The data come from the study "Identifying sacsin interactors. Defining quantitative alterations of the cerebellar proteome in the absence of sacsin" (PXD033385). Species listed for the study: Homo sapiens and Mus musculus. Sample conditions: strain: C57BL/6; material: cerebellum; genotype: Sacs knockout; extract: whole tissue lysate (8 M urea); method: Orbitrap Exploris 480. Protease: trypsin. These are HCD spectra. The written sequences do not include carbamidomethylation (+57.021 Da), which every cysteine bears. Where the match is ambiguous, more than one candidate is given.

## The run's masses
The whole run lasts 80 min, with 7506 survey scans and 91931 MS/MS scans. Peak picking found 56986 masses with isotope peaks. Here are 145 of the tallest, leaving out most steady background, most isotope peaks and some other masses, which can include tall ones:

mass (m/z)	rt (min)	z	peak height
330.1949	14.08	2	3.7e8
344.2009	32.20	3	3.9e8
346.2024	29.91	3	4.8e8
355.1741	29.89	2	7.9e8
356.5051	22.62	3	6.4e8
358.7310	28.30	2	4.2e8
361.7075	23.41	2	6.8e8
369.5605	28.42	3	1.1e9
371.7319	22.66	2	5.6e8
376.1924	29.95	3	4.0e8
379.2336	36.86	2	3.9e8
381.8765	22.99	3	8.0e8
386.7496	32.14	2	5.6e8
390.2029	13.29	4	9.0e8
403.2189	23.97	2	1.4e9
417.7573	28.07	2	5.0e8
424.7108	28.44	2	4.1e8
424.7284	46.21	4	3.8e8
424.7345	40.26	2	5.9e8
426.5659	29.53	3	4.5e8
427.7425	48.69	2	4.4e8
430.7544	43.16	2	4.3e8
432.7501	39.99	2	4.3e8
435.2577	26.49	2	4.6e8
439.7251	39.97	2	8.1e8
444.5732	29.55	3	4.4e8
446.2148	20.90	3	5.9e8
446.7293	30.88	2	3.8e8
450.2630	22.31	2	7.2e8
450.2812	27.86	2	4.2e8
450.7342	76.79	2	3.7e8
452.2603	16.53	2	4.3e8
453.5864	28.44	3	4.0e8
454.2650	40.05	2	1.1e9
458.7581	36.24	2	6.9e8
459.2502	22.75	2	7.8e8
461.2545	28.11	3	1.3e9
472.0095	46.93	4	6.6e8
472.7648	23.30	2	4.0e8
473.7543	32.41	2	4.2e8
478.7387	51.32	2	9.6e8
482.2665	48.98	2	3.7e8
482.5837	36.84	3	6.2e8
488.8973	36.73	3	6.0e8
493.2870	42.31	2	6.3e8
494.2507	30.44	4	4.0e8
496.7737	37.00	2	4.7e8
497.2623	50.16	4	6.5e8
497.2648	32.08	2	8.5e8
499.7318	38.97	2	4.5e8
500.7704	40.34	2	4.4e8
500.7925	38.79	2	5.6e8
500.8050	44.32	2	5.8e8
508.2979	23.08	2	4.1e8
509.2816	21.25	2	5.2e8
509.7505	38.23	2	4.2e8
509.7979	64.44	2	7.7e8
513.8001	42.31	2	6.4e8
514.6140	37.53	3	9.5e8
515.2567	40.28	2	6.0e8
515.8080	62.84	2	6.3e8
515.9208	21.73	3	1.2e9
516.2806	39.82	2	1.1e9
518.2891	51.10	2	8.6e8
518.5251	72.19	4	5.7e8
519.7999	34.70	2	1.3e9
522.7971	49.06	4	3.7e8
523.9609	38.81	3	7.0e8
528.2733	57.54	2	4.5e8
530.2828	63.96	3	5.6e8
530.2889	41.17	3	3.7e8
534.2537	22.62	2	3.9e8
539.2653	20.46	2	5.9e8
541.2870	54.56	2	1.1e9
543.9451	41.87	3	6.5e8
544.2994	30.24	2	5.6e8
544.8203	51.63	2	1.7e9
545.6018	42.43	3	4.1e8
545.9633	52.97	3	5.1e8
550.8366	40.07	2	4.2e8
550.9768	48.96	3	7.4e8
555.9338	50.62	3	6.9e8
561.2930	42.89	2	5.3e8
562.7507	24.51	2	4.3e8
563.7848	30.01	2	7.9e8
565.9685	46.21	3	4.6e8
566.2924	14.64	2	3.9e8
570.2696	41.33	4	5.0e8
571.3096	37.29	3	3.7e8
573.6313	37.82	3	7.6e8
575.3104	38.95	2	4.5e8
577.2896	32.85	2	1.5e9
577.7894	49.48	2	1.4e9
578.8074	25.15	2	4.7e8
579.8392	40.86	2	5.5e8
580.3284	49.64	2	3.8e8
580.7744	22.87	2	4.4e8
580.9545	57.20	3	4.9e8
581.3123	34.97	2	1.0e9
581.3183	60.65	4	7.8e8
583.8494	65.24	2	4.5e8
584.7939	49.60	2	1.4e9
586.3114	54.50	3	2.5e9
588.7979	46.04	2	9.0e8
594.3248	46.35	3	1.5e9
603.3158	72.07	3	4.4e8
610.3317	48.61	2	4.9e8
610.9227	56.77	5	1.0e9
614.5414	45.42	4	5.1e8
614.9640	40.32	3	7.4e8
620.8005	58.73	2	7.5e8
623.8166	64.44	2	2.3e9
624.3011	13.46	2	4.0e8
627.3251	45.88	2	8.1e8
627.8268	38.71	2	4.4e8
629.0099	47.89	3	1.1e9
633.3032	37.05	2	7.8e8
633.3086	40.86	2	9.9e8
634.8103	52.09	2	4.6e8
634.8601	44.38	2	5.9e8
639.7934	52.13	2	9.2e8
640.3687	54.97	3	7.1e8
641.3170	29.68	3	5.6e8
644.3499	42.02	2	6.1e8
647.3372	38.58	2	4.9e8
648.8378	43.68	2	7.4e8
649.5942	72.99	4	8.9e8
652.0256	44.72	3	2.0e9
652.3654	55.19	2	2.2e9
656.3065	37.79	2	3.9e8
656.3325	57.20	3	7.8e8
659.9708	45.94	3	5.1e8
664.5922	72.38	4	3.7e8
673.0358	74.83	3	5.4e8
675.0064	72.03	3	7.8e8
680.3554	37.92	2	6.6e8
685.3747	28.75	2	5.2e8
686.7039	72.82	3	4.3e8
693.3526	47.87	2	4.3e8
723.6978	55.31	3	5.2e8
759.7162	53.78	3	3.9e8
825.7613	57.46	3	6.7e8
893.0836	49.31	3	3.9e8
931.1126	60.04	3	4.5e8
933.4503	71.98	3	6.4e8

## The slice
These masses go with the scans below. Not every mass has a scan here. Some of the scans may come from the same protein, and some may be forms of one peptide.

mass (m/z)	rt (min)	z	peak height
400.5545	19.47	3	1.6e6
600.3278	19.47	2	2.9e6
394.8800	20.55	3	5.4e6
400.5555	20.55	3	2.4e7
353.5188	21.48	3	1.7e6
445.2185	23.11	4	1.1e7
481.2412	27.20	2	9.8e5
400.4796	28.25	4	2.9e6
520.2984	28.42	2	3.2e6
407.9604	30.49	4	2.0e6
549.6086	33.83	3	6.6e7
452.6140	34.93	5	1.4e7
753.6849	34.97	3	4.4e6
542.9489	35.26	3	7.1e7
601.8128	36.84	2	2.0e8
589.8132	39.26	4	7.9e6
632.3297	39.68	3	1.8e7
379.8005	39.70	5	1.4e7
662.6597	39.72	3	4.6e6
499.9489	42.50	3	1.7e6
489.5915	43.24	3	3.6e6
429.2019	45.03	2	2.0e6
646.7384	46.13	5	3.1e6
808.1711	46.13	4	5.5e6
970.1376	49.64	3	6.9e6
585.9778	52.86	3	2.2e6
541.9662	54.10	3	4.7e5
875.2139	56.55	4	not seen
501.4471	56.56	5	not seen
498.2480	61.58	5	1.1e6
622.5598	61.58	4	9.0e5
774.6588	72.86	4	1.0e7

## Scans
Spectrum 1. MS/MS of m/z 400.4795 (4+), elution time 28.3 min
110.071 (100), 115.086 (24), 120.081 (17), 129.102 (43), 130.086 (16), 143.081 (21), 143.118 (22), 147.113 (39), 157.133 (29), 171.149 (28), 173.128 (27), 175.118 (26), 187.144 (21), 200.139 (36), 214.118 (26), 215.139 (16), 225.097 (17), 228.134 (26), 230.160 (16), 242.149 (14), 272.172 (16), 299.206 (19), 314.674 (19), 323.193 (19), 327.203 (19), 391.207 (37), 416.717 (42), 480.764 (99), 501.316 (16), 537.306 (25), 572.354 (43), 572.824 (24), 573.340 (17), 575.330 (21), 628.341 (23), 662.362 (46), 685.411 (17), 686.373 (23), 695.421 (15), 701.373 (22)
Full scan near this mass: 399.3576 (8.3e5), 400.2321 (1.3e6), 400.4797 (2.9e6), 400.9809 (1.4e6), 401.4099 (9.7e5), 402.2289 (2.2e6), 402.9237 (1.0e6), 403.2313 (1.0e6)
Interpretation: AAAIQAISLDADRRK
Est. probability: 0.99
Other contenders: none
Interpreted peaks:
147.113	y1
230.160	y3++
323.193	y5++
480.764	y8++
537.306	y9++
572.824	y10++
143.081	b2
214.118	b3
327.203	b4
129.102	y1-H2O
130.086	y1-NH3
115.086	a2
299.206	a4

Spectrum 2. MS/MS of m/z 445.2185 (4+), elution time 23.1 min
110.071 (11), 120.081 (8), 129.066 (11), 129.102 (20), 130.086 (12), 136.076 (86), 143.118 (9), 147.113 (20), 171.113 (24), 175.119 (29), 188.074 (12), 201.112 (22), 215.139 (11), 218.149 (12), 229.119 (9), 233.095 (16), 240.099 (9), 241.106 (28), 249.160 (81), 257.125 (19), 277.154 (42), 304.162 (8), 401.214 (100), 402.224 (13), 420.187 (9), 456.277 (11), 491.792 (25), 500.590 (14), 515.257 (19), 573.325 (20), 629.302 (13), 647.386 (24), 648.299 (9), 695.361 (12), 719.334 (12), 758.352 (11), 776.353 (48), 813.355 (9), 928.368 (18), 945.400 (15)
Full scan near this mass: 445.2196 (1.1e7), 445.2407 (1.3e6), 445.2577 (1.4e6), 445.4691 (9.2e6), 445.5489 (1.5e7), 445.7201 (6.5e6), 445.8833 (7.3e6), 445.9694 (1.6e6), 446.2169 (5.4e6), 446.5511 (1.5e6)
Interpretation: MEQDEYALRSHSLAK
Est. probability: 0.90
Other contenders: none
Interpreted peaks:
147.113	y1
218.149	y2
456.277	y8++
491.792	y9++
573.325	y10++
695.361	y12++
129.102	y1-H2O
130.086	y1-NH3
233.095	a2
110.071	Imm-H
136.076	Imm-Y

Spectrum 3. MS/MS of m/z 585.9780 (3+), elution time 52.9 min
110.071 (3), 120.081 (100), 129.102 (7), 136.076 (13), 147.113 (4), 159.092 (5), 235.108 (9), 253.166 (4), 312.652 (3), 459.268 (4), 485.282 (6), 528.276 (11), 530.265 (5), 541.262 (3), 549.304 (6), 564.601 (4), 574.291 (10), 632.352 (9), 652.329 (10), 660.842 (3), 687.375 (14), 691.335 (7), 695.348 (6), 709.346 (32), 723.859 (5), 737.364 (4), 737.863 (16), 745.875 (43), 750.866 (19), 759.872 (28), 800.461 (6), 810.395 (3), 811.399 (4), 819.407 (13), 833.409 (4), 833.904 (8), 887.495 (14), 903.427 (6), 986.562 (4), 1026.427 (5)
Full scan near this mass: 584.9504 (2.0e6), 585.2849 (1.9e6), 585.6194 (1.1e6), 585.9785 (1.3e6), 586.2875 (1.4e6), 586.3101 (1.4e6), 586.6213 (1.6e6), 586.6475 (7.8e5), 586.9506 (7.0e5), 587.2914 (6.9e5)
Interpretation: QSVPETQVSILDNGLR
Est. probability: 0.90
Other contenders: none
Interpreted peaks:
459.268	y4
574.291	y5
687.375	y6
800.461	y7
887.495	y8
986.562	y9
541.262	b5
549.304	y10-NH3++

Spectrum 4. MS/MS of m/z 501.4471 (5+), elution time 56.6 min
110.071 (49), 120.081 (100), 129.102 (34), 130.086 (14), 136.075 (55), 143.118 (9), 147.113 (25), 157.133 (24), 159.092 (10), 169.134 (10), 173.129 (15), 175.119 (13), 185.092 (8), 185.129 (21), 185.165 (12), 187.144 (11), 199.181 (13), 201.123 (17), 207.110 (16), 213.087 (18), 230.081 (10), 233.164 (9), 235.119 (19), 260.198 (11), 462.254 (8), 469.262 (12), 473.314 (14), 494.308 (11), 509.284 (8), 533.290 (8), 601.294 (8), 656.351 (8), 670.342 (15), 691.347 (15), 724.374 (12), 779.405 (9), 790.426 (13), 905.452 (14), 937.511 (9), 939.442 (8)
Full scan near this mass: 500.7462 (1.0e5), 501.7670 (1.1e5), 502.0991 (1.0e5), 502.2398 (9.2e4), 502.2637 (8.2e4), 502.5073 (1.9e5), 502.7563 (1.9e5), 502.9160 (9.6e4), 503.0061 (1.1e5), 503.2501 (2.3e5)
Interpretation: LAYMPHTFFIGDHANM(ox)FPHLK
Est. probability: 0.40
Other contenders: LAYM(ox)PHTFFIGDHANMFPHLK (confidence 0.20)
The doubt is over which residue is modified.
Interpreted peaks (first sequence):
147.113	y1
260.198	y2
494.308	y4
185.129	b2
129.102	y1-H2O
130.086	y1-NH3
157.133	a2
235.119	int PH
110.071	Imm-H
120.081	Imm-F
136.075	Imm-Y

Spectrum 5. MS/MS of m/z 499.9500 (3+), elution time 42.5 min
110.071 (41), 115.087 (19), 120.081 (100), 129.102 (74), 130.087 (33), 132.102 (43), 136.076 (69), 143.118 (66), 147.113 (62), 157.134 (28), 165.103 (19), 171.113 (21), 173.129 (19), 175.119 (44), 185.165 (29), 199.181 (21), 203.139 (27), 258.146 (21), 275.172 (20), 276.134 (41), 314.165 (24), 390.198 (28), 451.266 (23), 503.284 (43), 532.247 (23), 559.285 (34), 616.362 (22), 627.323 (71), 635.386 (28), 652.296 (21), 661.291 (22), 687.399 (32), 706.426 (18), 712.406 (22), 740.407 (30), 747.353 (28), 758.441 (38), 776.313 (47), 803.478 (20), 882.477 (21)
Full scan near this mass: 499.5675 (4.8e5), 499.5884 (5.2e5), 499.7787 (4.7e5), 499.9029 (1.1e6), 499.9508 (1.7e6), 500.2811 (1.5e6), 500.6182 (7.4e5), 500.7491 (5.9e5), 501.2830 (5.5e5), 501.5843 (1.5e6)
Interpretation: ERNVQIAAILDQK
Est. probability: 0.99
Other contenders: none
Interpreted peaks:
147.113	y1
275.172	y2
390.198	y3
503.284	y4
616.362	y5
687.399	y6
758.441	y7
627.323	b5
314.165	b5++
740.407	b6
882.477	b8
129.102	y1-H2O
130.087	y1-NH3
258.146	y2-NH3
712.406	a6

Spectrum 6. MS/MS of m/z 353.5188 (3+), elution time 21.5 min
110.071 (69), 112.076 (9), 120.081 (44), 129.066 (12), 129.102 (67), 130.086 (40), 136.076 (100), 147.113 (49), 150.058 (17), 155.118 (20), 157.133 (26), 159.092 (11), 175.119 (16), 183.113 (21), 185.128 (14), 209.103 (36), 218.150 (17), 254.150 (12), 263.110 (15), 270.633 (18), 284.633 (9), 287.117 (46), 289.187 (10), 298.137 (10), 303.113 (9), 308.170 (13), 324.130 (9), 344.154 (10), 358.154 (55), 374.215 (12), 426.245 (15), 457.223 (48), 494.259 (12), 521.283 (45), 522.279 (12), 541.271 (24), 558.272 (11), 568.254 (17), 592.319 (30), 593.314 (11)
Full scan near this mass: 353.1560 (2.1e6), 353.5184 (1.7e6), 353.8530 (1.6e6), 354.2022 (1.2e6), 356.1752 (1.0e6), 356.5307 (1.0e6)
Interpretation: AYRTWYAK
Est. probability: 0.90
Other contenders: none
Interpreted peaks:
147.113	y1
218.150	y2
494.259	y7++
129.102	y1-H2O
130.086	y1-NH3
136.076	Imm-Y
159.092	Imm-W

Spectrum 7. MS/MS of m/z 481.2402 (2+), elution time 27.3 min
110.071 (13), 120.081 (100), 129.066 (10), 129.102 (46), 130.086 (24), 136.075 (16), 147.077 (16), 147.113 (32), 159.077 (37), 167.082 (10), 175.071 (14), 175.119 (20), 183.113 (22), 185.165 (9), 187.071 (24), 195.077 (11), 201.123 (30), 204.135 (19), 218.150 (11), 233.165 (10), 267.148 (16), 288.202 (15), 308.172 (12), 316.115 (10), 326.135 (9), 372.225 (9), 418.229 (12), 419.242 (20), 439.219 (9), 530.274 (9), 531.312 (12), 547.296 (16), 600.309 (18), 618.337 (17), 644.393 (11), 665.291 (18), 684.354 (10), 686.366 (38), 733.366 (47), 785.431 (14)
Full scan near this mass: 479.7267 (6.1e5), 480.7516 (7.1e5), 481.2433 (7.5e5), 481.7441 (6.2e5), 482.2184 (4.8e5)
Interpretation: EVDAQMLR
Est. probability: 0.99
Other contenders: none
Interpreted peaks:
175.119	y1
288.202	y2
419.242	y3
547.296	y4
618.337	y5
733.366	y6
530.274	y4-NH3
326.135	b3-H2O
201.123	a2

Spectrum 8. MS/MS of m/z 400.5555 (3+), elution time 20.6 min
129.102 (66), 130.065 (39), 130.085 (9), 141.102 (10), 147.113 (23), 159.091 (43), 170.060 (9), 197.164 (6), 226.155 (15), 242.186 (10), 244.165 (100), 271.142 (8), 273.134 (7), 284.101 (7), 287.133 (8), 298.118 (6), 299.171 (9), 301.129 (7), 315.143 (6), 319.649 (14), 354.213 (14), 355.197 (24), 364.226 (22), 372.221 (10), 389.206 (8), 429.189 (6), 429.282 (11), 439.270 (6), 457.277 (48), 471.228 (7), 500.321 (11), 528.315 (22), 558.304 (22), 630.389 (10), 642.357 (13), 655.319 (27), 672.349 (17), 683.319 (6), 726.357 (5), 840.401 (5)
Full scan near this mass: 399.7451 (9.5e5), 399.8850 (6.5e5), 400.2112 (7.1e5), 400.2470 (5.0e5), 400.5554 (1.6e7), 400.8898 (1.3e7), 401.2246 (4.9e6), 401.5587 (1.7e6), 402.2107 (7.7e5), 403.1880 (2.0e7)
Interpretation: KLTGGANWQPK
Est. probability: 0.99
Other contenders: none
Interpreted peaks:
147.113	y1
244.165	y2
372.221	y3
558.304	y4
672.349	y5
242.186	b2
457.277	b5
528.315	b6
642.357	b7
129.102	y1-H2O
130.085	y1-NH3
226.155	y2-H2O
354.213	y3-H2O
355.197	y3-NH3
271.142	y4-NH3++
655.319	y5-NH3
726.357	y6-NH3
840.401	y8-NH3
471.228	y9-NH3++
439.270	b5-H2O
429.282	a5
500.321	a6
273.134	int NW-CO
287.133	int TGGA
301.129	int NW
315.143	int WQ
429.189	int NWQ
159.091	Imm-W

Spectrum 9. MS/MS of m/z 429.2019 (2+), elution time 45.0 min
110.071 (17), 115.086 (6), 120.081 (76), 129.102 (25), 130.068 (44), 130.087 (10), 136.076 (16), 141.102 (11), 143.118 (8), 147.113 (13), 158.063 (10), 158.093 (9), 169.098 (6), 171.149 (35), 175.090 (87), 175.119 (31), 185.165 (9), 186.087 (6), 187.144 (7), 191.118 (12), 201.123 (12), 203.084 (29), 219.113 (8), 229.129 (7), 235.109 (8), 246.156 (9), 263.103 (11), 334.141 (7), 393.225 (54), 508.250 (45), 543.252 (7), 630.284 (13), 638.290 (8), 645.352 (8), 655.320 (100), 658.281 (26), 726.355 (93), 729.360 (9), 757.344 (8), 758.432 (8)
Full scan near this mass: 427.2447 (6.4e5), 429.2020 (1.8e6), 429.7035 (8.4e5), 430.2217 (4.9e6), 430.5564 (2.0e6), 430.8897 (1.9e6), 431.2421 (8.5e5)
Interpretation: MAFDFAR
Est. probability: 0.99
Other contenders: none
Interpreted peaks:
175.119	y1
246.156	y2
393.225	y3
508.250	y4
655.320	y5
726.355	y6
203.084	b2
158.093	y1-NH3
229.129	y2-NH3
638.290	y5-NH3
175.090	a2
191.118	int AF-CO
219.113	int AF
235.109	int FD-CO
263.103	int FD
334.141	int AFD
120.081	Imm-F

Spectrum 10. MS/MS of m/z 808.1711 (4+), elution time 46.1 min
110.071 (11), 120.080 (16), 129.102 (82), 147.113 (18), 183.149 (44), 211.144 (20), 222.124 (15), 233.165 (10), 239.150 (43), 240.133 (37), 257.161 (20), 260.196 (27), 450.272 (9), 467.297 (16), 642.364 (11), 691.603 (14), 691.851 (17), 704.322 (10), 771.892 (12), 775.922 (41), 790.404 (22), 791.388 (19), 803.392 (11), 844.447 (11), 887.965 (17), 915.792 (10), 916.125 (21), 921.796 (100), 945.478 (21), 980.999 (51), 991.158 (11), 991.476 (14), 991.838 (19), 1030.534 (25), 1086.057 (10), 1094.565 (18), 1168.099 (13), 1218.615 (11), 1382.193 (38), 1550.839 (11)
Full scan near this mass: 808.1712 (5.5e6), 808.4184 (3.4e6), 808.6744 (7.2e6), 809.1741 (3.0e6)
Interpretation: KQPIPTETFQVADSHPEVAQRVEPMGPLK
Est. probability: 0.99
Other contenders: none
Interpreted peaks:
147.113	y1
260.196	y2
642.364	y6
1550.839	y14
775.922	y14++
844.447	y15++
887.965	y16++
945.478	y17++
980.999	y18++
1030.534	y19++
1094.565	y20++
1168.099	y21++
1218.615	y22++
1382.193	y25++
921.796	y25+++
991.838	y27+++
257.161	b2
467.297	b4
771.892	b14++
129.102	y1-H2O
1086.057	y20-NH3++
239.150	b2-H2O
240.133	b2-NH3
120.080	b2-H2O++
450.272	b4-NH3
183.149	int PI-CO
211.144	int PI
704.322	int PTETFQ
110.071	Imm-H

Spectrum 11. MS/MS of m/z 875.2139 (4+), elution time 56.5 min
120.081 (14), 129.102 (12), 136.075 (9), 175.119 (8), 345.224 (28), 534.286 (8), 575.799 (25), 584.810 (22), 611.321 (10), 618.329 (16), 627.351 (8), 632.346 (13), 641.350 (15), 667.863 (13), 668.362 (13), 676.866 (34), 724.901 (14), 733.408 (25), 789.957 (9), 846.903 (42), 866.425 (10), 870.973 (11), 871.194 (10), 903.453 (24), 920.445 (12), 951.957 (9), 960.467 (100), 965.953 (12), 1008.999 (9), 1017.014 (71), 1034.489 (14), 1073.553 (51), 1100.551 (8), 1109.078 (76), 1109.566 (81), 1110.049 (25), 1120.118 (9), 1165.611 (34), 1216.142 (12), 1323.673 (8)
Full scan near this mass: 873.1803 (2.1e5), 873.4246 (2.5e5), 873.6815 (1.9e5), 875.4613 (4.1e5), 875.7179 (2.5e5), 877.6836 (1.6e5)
Interpretation: LHNK(me)PTFSQTIALLNIYRNPQNSSQSADGLR
Est. probability: 0.80
Other contenders: none
Interpreted peaks:
175.119	y1
345.224	y3
618.329	y6
920.445	y9
1034.489	y10
846.903	y15++
903.453	y16++
960.467	y17++
1017.014	y18++
1073.553	y19++
1109.078	y20++
1165.611	y21++
1216.142	y22++
1323.673	y24++
534.286	b9++
584.810	b10++
641.350	b11++
676.866	b12++
733.408	b13++
789.957	b14++
1120.118	b19++
951.957	y17-NH3++
1100.551	y20-NH3++
575.799	b10-H2O++
632.346	b11-H2O++
667.863	b12-H2O++
668.362	b12-NH3++
724.901	b13-NH3++
120.081	Imm-F
136.075	Imm-Y

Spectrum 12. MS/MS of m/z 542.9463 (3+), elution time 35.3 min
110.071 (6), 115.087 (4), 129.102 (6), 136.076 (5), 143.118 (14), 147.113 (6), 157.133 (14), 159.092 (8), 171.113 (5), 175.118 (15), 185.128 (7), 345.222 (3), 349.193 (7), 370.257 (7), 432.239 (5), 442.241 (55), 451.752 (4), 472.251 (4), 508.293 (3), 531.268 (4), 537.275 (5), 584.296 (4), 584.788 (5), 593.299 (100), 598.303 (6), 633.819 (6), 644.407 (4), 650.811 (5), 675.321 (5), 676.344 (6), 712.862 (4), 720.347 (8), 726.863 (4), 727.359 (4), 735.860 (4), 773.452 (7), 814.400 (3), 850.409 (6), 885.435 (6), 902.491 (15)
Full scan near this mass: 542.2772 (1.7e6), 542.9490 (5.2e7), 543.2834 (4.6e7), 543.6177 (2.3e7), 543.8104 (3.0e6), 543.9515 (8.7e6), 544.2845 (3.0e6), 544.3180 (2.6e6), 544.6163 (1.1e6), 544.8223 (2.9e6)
Interpretation: GLRDPWARNEAWR
Est. probability: 0.99
Other contenders: none
Interpreted peaks:
175.118	y1
432.239	y3
675.321	y5
593.299	y9++
650.811	y10++
171.113	b2
442.241	b4
598.303	b10++
633.819	b11++
726.863	b12++
814.400	y6-NH3
885.435	y7-NH3
584.296	y9-H2O++
584.788	y9-NH3++
720.347	y11-NH3++
143.118	a2
537.275	precursor-NH3+++
159.092	Imm-W
727.359	b12++ iso1

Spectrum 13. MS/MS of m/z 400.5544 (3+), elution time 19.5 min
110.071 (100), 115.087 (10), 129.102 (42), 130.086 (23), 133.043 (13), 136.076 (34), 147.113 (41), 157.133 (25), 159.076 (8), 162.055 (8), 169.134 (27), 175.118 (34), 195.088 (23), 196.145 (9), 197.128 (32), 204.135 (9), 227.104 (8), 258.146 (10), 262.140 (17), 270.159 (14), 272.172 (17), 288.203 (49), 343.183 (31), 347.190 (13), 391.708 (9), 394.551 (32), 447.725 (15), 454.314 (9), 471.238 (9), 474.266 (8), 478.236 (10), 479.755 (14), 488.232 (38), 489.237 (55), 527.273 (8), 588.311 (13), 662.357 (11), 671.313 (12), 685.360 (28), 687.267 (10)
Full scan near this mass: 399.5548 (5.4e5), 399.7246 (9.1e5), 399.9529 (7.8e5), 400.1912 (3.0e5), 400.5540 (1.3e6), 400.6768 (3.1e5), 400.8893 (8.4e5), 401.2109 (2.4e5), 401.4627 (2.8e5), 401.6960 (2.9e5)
Interpretation: QLVRDNADLR
Est. probability: 0.99
Other contenders: none
Interpreted peaks:
175.118	y1
288.203	y2
474.266	y4
588.311	y5
479.755	y8++
471.238	y8-NH3++
447.725	b8-H2O++
394.551	precursor-H2O+++

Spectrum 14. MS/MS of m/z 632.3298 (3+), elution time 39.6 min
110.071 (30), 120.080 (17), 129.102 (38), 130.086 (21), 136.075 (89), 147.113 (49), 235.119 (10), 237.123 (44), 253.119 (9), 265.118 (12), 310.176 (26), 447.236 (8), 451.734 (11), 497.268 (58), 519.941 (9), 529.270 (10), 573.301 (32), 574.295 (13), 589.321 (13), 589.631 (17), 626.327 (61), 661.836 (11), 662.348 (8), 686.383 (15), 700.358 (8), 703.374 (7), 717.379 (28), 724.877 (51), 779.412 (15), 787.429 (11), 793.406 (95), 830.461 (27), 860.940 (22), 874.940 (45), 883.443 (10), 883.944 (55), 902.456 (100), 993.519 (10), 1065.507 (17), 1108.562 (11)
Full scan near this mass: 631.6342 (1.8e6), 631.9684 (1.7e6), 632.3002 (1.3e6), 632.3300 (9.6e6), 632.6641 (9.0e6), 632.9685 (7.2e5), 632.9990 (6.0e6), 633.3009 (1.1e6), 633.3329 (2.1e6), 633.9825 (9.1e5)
Interpretation: LSRTDLTDYLNRHYK
Est. probability: 0.99
Other contenders: none
Interpreted peaks:
147.113	y1
310.176	y2
447.236	y3
717.379	y5
830.461	y6
993.519	y7
497.268	y7++
1108.562	y8
573.301	b5
686.383	b6
787.429	b7
902.456	b8
451.734	b8++
724.877	b12++
793.406	b13++
874.940	b14++
129.102	y1-H2O
130.086	y1-NH3
700.358	y5-NH3
626.327	precursor-H2O+++
110.071	Imm-H
136.075	Imm-Y

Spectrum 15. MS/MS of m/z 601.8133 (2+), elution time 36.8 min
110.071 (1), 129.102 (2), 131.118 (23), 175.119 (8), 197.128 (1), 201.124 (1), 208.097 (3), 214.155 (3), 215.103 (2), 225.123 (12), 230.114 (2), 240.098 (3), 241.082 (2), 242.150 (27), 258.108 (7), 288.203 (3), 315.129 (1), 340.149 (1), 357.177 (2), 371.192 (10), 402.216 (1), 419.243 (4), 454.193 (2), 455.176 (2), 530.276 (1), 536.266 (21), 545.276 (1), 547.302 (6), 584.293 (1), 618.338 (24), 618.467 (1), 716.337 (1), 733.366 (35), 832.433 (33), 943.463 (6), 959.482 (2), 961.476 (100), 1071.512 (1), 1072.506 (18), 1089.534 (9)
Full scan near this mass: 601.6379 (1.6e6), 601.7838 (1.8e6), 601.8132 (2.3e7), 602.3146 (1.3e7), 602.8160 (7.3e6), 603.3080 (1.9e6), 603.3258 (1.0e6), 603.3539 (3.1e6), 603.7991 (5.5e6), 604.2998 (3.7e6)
Relative to scan 7, this peptide measures about 241.15 Da heavier. The peaks in common include scan 7's y1, y2, y3, y4, y5 and y6.
Interpretation: IQEVDAQMLR
Est. probability: 0.99
Other contenders: none
Interpreted peaks:
175.119	y1
288.203	y2
419.243	y3
547.302	y4
618.338	y5
733.366	y6
832.433	y7
961.476	y8
1089.534	y9
545.276	y9++
242.150	b2
371.192	b3
402.216	y3-NH3
530.276	y4-NH3
716.337	y6-NH3
943.463	y8-H2O
1072.506	y9-NH3
536.266	y9-H2O++
225.123	b2-NH3
214.155	a2
215.103	int VD
230.114	int QE-CO
240.098	int QE-H2O
258.108	int QE
315.129	int DAQ
357.177	int QEV

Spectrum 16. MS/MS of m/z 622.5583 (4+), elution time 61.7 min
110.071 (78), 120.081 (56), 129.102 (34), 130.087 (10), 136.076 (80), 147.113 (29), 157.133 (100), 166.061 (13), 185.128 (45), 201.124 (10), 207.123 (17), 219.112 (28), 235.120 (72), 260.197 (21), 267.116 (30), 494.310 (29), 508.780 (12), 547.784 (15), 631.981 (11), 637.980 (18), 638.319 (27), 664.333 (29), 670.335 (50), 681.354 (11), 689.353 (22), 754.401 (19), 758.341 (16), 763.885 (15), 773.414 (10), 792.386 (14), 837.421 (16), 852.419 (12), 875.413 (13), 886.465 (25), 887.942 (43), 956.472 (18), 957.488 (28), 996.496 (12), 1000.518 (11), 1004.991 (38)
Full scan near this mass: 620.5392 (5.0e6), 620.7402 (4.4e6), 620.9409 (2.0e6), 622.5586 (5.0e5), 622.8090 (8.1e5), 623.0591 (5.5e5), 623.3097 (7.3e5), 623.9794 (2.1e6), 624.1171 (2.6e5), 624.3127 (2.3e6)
Interpretation: LAYMPHTFFIGDHANMFPHLK
Est. probability: 0.99
Other contenders: none
Interpreted peaks:
147.113	y1
260.197	y2
494.310	y4
886.465	y7
957.488	y8
547.784	y9++
763.885	y13++
837.421	y14++
887.942	y15++
956.472	y16++
637.980	y16+++
1004.991	y17++
670.335	y17+++
185.128	b2
129.102	y1-H2O
130.087	y1-NH3
681.354	y12-H2O++
996.496	y17-NH3++
792.386	b14-H2O++
157.133	a2
207.123	int PH-CO
235.120	int PH
110.071	Imm-H
120.081	Imm-F
136.076	Imm-Y
638.319	y16+++ iso1

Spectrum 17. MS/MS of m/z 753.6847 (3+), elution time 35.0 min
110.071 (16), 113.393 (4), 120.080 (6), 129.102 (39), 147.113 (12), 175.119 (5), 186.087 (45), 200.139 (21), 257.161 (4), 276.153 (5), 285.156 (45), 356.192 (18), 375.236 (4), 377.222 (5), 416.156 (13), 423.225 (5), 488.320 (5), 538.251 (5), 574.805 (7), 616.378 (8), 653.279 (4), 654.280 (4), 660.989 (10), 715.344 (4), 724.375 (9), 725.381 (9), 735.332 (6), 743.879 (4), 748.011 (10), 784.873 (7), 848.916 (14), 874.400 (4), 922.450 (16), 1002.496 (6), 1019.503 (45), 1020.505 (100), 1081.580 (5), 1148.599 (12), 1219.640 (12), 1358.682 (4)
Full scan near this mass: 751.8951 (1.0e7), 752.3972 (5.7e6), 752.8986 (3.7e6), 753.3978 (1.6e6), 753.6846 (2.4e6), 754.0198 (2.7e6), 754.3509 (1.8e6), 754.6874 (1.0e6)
Interpretation: DYHFKVDNDENEHQLSLR
Est. probability: 0.99
Other contenders: none
Interpreted peaks:
175.119	y1
375.236	y3
488.320	y4
616.378	y5
377.222	y6++
735.332	y12++
784.873	y13++
848.916	y14++
922.450	y15++
660.989	y16+++
715.344	y17+++
416.156	b3
748.011	precursor-NH3+++
110.071	Imm-H
120.080	Imm-F

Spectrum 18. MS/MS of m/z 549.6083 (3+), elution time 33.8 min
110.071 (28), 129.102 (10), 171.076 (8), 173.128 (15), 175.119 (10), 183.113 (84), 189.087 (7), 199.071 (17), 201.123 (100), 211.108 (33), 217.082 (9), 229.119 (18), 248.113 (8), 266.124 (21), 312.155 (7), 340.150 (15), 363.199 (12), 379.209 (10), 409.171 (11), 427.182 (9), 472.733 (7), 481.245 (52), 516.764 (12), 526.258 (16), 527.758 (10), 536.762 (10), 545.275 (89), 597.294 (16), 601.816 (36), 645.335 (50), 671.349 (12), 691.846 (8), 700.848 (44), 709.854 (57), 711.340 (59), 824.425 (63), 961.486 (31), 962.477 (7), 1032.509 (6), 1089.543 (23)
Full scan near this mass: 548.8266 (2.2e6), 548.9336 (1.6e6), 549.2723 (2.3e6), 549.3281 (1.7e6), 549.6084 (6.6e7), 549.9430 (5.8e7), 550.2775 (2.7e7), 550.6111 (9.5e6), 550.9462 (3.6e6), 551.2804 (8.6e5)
Interpretation: EVESIGAHLNAYSTR
Est. probability: 0.99
Other contenders: none
Interpreted peaks:
175.119	y1
363.199	y3
526.258	y4
597.294	y5
711.340	y6
824.425	y7
961.486	y8
481.245	y8++
516.764	y9++
1089.543	y10
545.275	y10++
601.816	y11++
645.335	y12++
709.854	y13++
229.119	b2
472.733	y8-NH3++
536.762	y10-NH3++
700.848	y13-H2O++
211.108	b2-H2O
340.150	b3-H2O
427.182	b4-H2O
201.123	a2
171.076	int ST-H2O
189.087	int ST
199.071	int ES-H2O
217.082	int ES
266.124	int GAH
379.209	int IGAH
110.071	Imm-H

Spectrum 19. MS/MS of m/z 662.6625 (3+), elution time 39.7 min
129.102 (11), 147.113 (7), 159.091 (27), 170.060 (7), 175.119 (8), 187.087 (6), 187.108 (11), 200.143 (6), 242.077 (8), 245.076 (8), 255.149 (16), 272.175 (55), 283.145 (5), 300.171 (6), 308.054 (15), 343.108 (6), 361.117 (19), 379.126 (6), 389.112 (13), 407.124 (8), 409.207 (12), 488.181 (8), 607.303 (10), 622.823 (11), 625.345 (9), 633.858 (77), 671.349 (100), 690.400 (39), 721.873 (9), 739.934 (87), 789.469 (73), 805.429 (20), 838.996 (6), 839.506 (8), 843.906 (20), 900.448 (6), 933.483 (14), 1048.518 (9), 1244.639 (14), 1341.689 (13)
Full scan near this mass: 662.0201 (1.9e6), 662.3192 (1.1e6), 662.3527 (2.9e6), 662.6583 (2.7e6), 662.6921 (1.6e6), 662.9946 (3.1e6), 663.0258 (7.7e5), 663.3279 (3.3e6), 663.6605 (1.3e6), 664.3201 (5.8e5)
Interpretation: WIDETPPVDQPSRFGNK
Est. probability: 0.99
Other contenders: none
Interpreted peaks:
147.113	y1
805.429	y7
933.483	y8
1048.518	y9
1244.639	y11
622.823	y11++
1341.689	y12
671.349	y12++
721.873	y13++
843.906	y15++
900.448	y16++
300.171	b2
129.102	y1-H2O
272.175	a2
409.207	int PPVD
159.091	Imm-W

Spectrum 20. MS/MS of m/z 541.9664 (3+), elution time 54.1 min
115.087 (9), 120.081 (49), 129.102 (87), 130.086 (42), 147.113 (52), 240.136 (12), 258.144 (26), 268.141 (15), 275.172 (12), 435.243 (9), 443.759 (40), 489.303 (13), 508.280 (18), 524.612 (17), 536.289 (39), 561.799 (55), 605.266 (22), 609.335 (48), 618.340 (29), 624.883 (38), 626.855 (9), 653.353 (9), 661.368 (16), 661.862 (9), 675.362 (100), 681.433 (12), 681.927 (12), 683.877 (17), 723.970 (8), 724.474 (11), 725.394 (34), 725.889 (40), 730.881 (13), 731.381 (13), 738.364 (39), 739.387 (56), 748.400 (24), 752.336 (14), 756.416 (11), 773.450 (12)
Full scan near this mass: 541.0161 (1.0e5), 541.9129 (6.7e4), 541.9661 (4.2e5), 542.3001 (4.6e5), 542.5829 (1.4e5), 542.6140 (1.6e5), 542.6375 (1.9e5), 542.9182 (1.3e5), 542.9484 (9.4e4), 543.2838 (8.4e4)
Interpretation: (pyro)-QRIIDEIRDLNQK
Est. probability: 0.99
Other contenders: none
Interpreted peaks:
147.113	y1
275.172	y2
443.759	y7++
508.280	y8++
268.141	b2
609.335	b5
561.799	b9++
618.340	b10++
675.362	b11++
739.387	b12++
129.102	y1-H2O
130.086	y1-NH3
258.144	y2-NH3
435.243	y7-NH3++
730.881	b12-NH3++
536.289	precursor-NH3+++
731.381	b12-NH3++ iso1
Probably co-isolated: DREGFFTNGLTLGAK [z=3] - y5 489.303, b5 605.266, b6 752.336, y8 773.450

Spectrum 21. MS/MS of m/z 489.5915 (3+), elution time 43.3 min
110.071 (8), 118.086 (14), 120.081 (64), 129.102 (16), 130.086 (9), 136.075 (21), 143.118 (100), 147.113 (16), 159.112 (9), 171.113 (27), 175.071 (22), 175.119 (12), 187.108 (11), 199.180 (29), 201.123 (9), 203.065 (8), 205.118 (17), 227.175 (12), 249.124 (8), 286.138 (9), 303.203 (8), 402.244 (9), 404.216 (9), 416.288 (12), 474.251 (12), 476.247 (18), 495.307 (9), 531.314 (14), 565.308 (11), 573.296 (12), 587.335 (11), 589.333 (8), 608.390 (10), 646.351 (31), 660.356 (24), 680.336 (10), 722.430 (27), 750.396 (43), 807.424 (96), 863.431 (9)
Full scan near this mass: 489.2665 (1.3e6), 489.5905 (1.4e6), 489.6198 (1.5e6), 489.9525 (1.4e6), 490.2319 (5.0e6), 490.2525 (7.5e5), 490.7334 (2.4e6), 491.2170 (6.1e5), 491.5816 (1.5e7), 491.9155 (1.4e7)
Relative to scan 14, the neutral mass is about 428.21 Da lighter. The peaks in common include that scan's b5. Moved by the same mass: that scan's y6 to 402.244 (y3 here), y7 to 565.308 (y4 here), y8 to 680.336 (y5 here).
Interpretation: LSRTDLTDYLNR
Est. probability: 0.90
Other contenders: none
Interpreted peaks:
175.119	y1
402.244	y3
565.308	y4
680.336	y5
201.123	b2
573.296	b5
136.075	Imm-Y

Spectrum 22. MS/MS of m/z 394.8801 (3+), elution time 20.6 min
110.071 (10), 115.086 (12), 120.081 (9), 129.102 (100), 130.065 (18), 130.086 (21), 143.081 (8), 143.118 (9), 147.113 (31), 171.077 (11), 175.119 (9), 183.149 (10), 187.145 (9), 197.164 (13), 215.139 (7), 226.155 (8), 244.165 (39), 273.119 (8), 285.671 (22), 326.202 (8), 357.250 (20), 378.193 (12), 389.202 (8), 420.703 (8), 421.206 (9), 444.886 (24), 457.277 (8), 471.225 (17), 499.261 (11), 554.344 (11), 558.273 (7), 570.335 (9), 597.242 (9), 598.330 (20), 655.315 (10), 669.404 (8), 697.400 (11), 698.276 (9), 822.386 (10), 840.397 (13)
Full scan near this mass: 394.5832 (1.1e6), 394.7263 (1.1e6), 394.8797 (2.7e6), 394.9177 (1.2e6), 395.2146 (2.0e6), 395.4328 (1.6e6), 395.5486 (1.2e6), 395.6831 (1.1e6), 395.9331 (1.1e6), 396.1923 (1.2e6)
Interpretation: KLTGGAN(-nh3)WQPK
Est. probability: 0.45
Other contenders: KLTGGANWQ(-nh3)PK (confidence 0.30)
The doubt is over which residue is modified.
Interpreted peaks (first sequence):
147.113	y1
244.165	y2
655.315	y5
840.397	y8
420.703	y8++
471.225	y9++
457.277	b5
129.102	y1-H2O
130.086	y1-NH3
226.155	y2-H2O
389.202	precursor-NH3+++
421.206	y8++ iso1

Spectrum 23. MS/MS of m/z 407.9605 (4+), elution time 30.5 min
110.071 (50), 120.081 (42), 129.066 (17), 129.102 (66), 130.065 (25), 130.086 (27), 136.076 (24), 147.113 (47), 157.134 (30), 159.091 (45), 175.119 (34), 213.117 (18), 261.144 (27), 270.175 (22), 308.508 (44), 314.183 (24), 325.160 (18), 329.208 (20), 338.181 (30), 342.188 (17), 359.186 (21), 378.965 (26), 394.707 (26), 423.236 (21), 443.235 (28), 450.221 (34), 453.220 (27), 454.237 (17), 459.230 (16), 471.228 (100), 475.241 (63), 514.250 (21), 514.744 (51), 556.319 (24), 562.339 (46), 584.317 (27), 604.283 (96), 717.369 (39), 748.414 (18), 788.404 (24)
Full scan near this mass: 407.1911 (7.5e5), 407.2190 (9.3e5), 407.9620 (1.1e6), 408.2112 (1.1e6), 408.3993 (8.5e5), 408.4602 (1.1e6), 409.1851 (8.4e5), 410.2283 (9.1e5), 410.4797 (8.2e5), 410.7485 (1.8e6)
Interpretation: ERGQLQEAIEHYR
Est. probability: 0.99
Other contenders: none
Interpreted peaks:
175.119	y1
338.181	y2
475.241	y3
604.283	y4
717.369	y5
359.186	y5++
788.404	y6
394.707	y6++
459.230	y7++
471.228	b4
584.317	b5
450.221	y7-H2O++
514.250	y8-H2O++
514.744	y8-NH3++
325.160	b3-H2O
453.220	b4-H2O
443.235	a4
556.319	a5
342.188	int RGQ
110.071	Imm-H
136.076	Imm-Y

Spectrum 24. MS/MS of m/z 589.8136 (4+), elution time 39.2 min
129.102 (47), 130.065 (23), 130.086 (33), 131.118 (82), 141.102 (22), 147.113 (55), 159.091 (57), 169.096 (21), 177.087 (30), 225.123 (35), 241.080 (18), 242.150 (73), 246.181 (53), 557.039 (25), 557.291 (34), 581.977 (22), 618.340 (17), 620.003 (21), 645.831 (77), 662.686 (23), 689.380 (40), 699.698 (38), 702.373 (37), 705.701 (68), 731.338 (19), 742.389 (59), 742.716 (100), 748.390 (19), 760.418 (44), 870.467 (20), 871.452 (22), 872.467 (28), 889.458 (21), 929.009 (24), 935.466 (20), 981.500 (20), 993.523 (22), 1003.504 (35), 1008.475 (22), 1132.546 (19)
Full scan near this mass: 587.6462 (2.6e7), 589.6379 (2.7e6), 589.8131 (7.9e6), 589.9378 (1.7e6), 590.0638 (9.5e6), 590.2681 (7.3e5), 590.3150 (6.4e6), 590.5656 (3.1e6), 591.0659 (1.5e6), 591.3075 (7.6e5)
Interpretation: IQEELTRLQIENEAAKDEVK
Est. probability: 0.99
Other contenders: none
Interpreted peaks:
147.113	y1
246.181	y2
618.340	y5
689.380	y6
760.418	y7
889.458	y8
1003.504	y9
1132.546	y10
872.467	y15++
581.977	y15+++
929.009	y16++
993.523	y17++
662.686	y17+++
705.701	y18+++
748.390	y19+++
242.150	b2
870.467	b7
129.102	y1-H2O
130.086	y1-NH3
871.452	y8-H2O
225.123	b2-NH3

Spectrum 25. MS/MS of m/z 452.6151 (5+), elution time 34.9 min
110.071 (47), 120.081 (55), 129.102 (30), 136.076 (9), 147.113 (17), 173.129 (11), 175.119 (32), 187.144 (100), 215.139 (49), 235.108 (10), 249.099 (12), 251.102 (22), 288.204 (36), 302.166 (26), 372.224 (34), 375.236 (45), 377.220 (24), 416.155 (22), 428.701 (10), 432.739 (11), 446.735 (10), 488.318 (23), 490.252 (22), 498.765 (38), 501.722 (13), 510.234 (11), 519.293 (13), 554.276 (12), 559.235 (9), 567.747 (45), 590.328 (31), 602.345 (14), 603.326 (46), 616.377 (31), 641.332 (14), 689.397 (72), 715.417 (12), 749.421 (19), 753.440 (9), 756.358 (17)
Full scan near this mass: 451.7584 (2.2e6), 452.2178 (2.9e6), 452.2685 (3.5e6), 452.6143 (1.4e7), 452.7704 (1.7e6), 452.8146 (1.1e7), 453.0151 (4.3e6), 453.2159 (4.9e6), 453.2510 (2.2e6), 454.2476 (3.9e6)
Same neutral mass as scan 17, in a different charge state and at about the same time. Recurring here: that scan's b3, y1, y3, y4, y5 and y6++.
Interpretation: DYHFKVDNDENEHQLSLR
Est. probability: 0.99
Other contenders: none
Interpreted peaks:
175.119	y1
288.204	y2
375.236	y3
488.318	y4
616.377	y5
753.440	y6
377.220	y6++
498.765	y8++
416.155	b3
510.234	b8++
567.747	b9++
432.739	y7-H2O++
490.252	y8-NH3++
554.276	y9-H2O++
501.722	b8-NH3++
559.235	b9-NH3++
251.102	a2
110.071	Imm-H
120.081	Imm-F
136.076	Imm-Y

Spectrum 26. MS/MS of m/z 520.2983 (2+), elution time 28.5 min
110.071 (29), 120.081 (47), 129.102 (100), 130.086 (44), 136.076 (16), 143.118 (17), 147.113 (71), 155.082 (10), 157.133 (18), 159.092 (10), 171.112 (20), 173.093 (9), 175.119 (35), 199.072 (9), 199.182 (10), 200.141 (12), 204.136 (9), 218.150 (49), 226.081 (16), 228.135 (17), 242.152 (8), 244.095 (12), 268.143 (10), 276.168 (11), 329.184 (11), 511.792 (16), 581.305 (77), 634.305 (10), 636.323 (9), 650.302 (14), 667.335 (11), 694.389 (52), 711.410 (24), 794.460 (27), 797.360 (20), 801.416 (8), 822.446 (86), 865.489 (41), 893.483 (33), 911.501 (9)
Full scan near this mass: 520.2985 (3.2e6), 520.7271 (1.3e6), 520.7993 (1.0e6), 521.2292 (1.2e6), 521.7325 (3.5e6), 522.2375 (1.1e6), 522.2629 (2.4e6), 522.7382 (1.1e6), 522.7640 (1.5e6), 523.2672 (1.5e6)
Interpretation: (pyro)-QRLAELQAK
Est. probability: 0.99
Other contenders: none
Interpreted peaks:
147.113	y1
218.150	y2
268.143	b2
581.305	b5
694.389	b6
822.446	b7
893.483	b8
129.102	y1-H2O
130.086	y1-NH3
329.184	y3-NH3
865.489	a8
242.152	int LQ

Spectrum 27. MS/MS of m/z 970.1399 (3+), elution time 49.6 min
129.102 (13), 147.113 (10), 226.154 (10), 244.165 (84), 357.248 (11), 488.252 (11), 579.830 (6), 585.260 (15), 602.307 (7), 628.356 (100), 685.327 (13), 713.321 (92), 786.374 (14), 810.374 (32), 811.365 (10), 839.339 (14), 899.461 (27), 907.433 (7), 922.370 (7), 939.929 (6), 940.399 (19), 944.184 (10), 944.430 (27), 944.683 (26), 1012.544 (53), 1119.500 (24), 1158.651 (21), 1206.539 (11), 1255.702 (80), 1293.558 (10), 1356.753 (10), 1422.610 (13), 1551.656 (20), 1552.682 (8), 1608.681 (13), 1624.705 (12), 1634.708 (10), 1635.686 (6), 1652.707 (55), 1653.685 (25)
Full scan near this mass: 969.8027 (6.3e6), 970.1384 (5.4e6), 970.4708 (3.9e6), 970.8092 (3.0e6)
Interpretation: (carb)-AEGERQPPPDSSEETPPTTQNFIIPK
Est. probability: 0.25
Other contenders: none
Interpreted peaks:
147.113	y1
244.165	y2
357.248	y3
1158.651	y10
579.830	y10++
1255.702	y11
628.356	y11++
1356.753	y12
811.365	b7
1653.685	b15
129.102	y1-H2O
226.154	y2-H2O
1635.686	b15-H2O

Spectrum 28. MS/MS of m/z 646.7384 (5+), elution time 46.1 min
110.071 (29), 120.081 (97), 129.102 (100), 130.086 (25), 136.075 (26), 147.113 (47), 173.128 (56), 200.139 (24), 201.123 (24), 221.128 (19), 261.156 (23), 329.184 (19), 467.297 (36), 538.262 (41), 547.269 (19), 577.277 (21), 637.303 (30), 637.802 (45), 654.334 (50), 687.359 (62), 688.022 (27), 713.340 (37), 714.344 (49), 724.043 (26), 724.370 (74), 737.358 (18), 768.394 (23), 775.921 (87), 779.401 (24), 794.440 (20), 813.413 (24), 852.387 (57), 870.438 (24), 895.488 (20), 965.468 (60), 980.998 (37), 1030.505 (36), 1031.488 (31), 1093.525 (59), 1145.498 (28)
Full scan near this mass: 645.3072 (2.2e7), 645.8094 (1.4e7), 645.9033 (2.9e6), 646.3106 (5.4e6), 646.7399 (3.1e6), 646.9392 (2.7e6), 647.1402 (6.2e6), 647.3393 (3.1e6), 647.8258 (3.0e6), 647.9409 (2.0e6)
The same neutral mass as scan 10, in a different charge state and at about the same time. The peaks in common include scan 10's b4, y1, y14++ and y18++.
Interpretation: KQPIPTETFQVADSHPEVAQRVEPMGPLK
Est. probability: 0.90
Other contenders: none
Interpreted peaks:
147.113	y1
775.921	y14++
980.998	y18++
654.334	y18+++
687.359	y19+++
467.297	b4
794.440	b7
895.488	b8
129.102	y1-H2O
130.086	y1-NH3
120.081	b2-H2O++
110.071	Imm-H

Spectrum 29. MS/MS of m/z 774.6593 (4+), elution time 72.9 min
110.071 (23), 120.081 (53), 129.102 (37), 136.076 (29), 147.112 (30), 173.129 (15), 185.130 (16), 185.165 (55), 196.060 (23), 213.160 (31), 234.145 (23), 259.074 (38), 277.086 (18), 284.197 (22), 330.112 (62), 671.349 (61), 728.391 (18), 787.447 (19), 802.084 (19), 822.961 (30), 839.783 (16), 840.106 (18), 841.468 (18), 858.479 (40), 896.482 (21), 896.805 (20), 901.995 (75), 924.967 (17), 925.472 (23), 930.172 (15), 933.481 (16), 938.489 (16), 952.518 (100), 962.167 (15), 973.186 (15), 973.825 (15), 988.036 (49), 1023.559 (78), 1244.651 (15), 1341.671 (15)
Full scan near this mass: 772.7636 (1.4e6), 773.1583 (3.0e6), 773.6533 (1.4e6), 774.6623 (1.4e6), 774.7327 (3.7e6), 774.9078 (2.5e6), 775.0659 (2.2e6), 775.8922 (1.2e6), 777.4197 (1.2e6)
Against scan 19, this peptide measures about 1109.64 Da heavier. Shared peaks include scan 19's y1, y8 and y12++.
Interpretation: LVALLDTLDRWIDETPPVDQPSRFGNK
Est. probability: 0.60
Other contenders: none
Interpreted peaks:
147.112	y1
933.481	y8
671.349	y12++
213.160	b2
284.197	b3
129.102	y1-H2O
185.165	a2
120.081	Imm-F

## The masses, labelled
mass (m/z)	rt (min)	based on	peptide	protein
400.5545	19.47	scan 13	QLVRDNADLR	Kif5c (or a close relative)
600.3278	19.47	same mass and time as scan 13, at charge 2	QLVRDNADLR	Kif5c (or a close relative)
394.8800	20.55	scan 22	KLTGGAN(-nh3)WQPK (only a guess)	Snap91, if the peptide is right
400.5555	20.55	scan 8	KLTGGANWQPK	Snap91
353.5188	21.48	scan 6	AYRTWYAK	Ptpa
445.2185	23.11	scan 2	MEQDEYALRSHSLAK	Hadhb
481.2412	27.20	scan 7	EVDAQMLR	Uqcrc1
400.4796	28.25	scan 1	AAAIQAISLDADRRK	Sema7a
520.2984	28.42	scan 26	(pyro)-QRLAELQAK	Pdcd5
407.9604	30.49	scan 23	ERGQLQEAIEHYR	Ogt
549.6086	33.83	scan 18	EVESIGAHLNAYSTR	Uqcrc1
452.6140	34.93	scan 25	DYHFKVDNDENEHQLSLR	Npm1
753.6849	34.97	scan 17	DYHFKVDNDENEHQLSLR	Npm1
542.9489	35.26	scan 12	GLRDPWARNEAWR	Ndufb3
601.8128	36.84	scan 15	IQEVDAQMLR	Uqcrc1
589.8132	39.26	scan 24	IQEELTRLQIENEAAKDEVK	Kif5c
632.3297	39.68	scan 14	LSRTDLTDYLNRHYK	Uqcrc1
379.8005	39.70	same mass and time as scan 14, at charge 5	LSRTDLTDYLNRHYK	Uqcrc1
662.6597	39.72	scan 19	WIDETPPVDQPSRFGNK	Ptpa
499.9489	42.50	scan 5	ERNVQIAAILDQK	Rufy2
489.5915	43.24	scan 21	LSRTDLTDYLNR	Uqcrc1
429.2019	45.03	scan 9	MAFDFAR	Snap91
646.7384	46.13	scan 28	KQPIPTETFQVADSHPEVAQRVEPMGPLK	Sema7a
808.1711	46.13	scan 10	KQPIPTETFQVADSHPEVAQRVEPMGPLK	Sema7a
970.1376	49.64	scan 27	(carb)-AEGERQPPPDSSEETPPTTQNFIIPK (only a guess)	Ptpa, if the peptide is right
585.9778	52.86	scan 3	QSVPETQVSILDNGLR	Uqcrc1
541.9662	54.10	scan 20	(pyro)-QRIIDEIRDLNQK	Kif5c
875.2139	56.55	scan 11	LHNK(me)PTFSQTIALLNIYRNPQNSSQSADGLR (uncertain)	U2af1, if the peptide is right
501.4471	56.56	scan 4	LAYMPHTFFIGDHANM(ox)FPHLK (only a guess)	Ogt, if the peptide is right
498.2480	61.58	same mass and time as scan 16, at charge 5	LAYMPHTFFIGDHANMFPHLK	Ogt
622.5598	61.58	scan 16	LAYMPHTFFIGDHANMFPHLK	Ogt
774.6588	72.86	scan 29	LVALLDTLDRWIDETPPVDQPSRFGNK (uncertain)	Ptpa, if the peptide is right

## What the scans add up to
- Scans 1, 10 and 28: 2 peptides of Semaphorin-7A (Sema7a, Q9QUR8). These scans cover residues 368-396 and 460-474 of its 664 residues.
- Scans 3, 7, 14, 15, 18 and 21: 6 peptides of Cytochrome b-c1 complex subunit 1, mitochondrial (Uqcrc1, Q9CZ13). These scans cover residues 43-58, 112-126, 211-225 and 433-442 of its 480 residues.
- Scans 6 and 19: 2 peptides of Serine/threonine-protein phosphatase 2A activator (Ptpa, P58389). These scans cover residues 87-111 of its 323 residues. Scans 27 and 29 may belong here too.
- Scans 8 and 9: 2 peptides of Clathrin coat assembly protein AP180 (Snap91, Q61548). These scans cover residues 141-147 and 786-796 of its 901 residues. Scan 22 may belong here too.
- Scans 13, 20 and 24: 3 peptides of Kinesin heavy chain isoform 5C (Kif5c, P28738). These scans cover residues 465-484, 728-740 and 849-858 of its 956 residues. 1 of the peptides could also come from a close relative.
- Scans 16 and 23: 2 peptides of UDP-N-acetylglucosamine--peptide N-acetylglucosaminyltransferase 110 kDa subunit (Ogt, Q8CGY8). These scans cover residues 101-113 and 696-716 of its 1046 residues. Scan 4 may belong here too.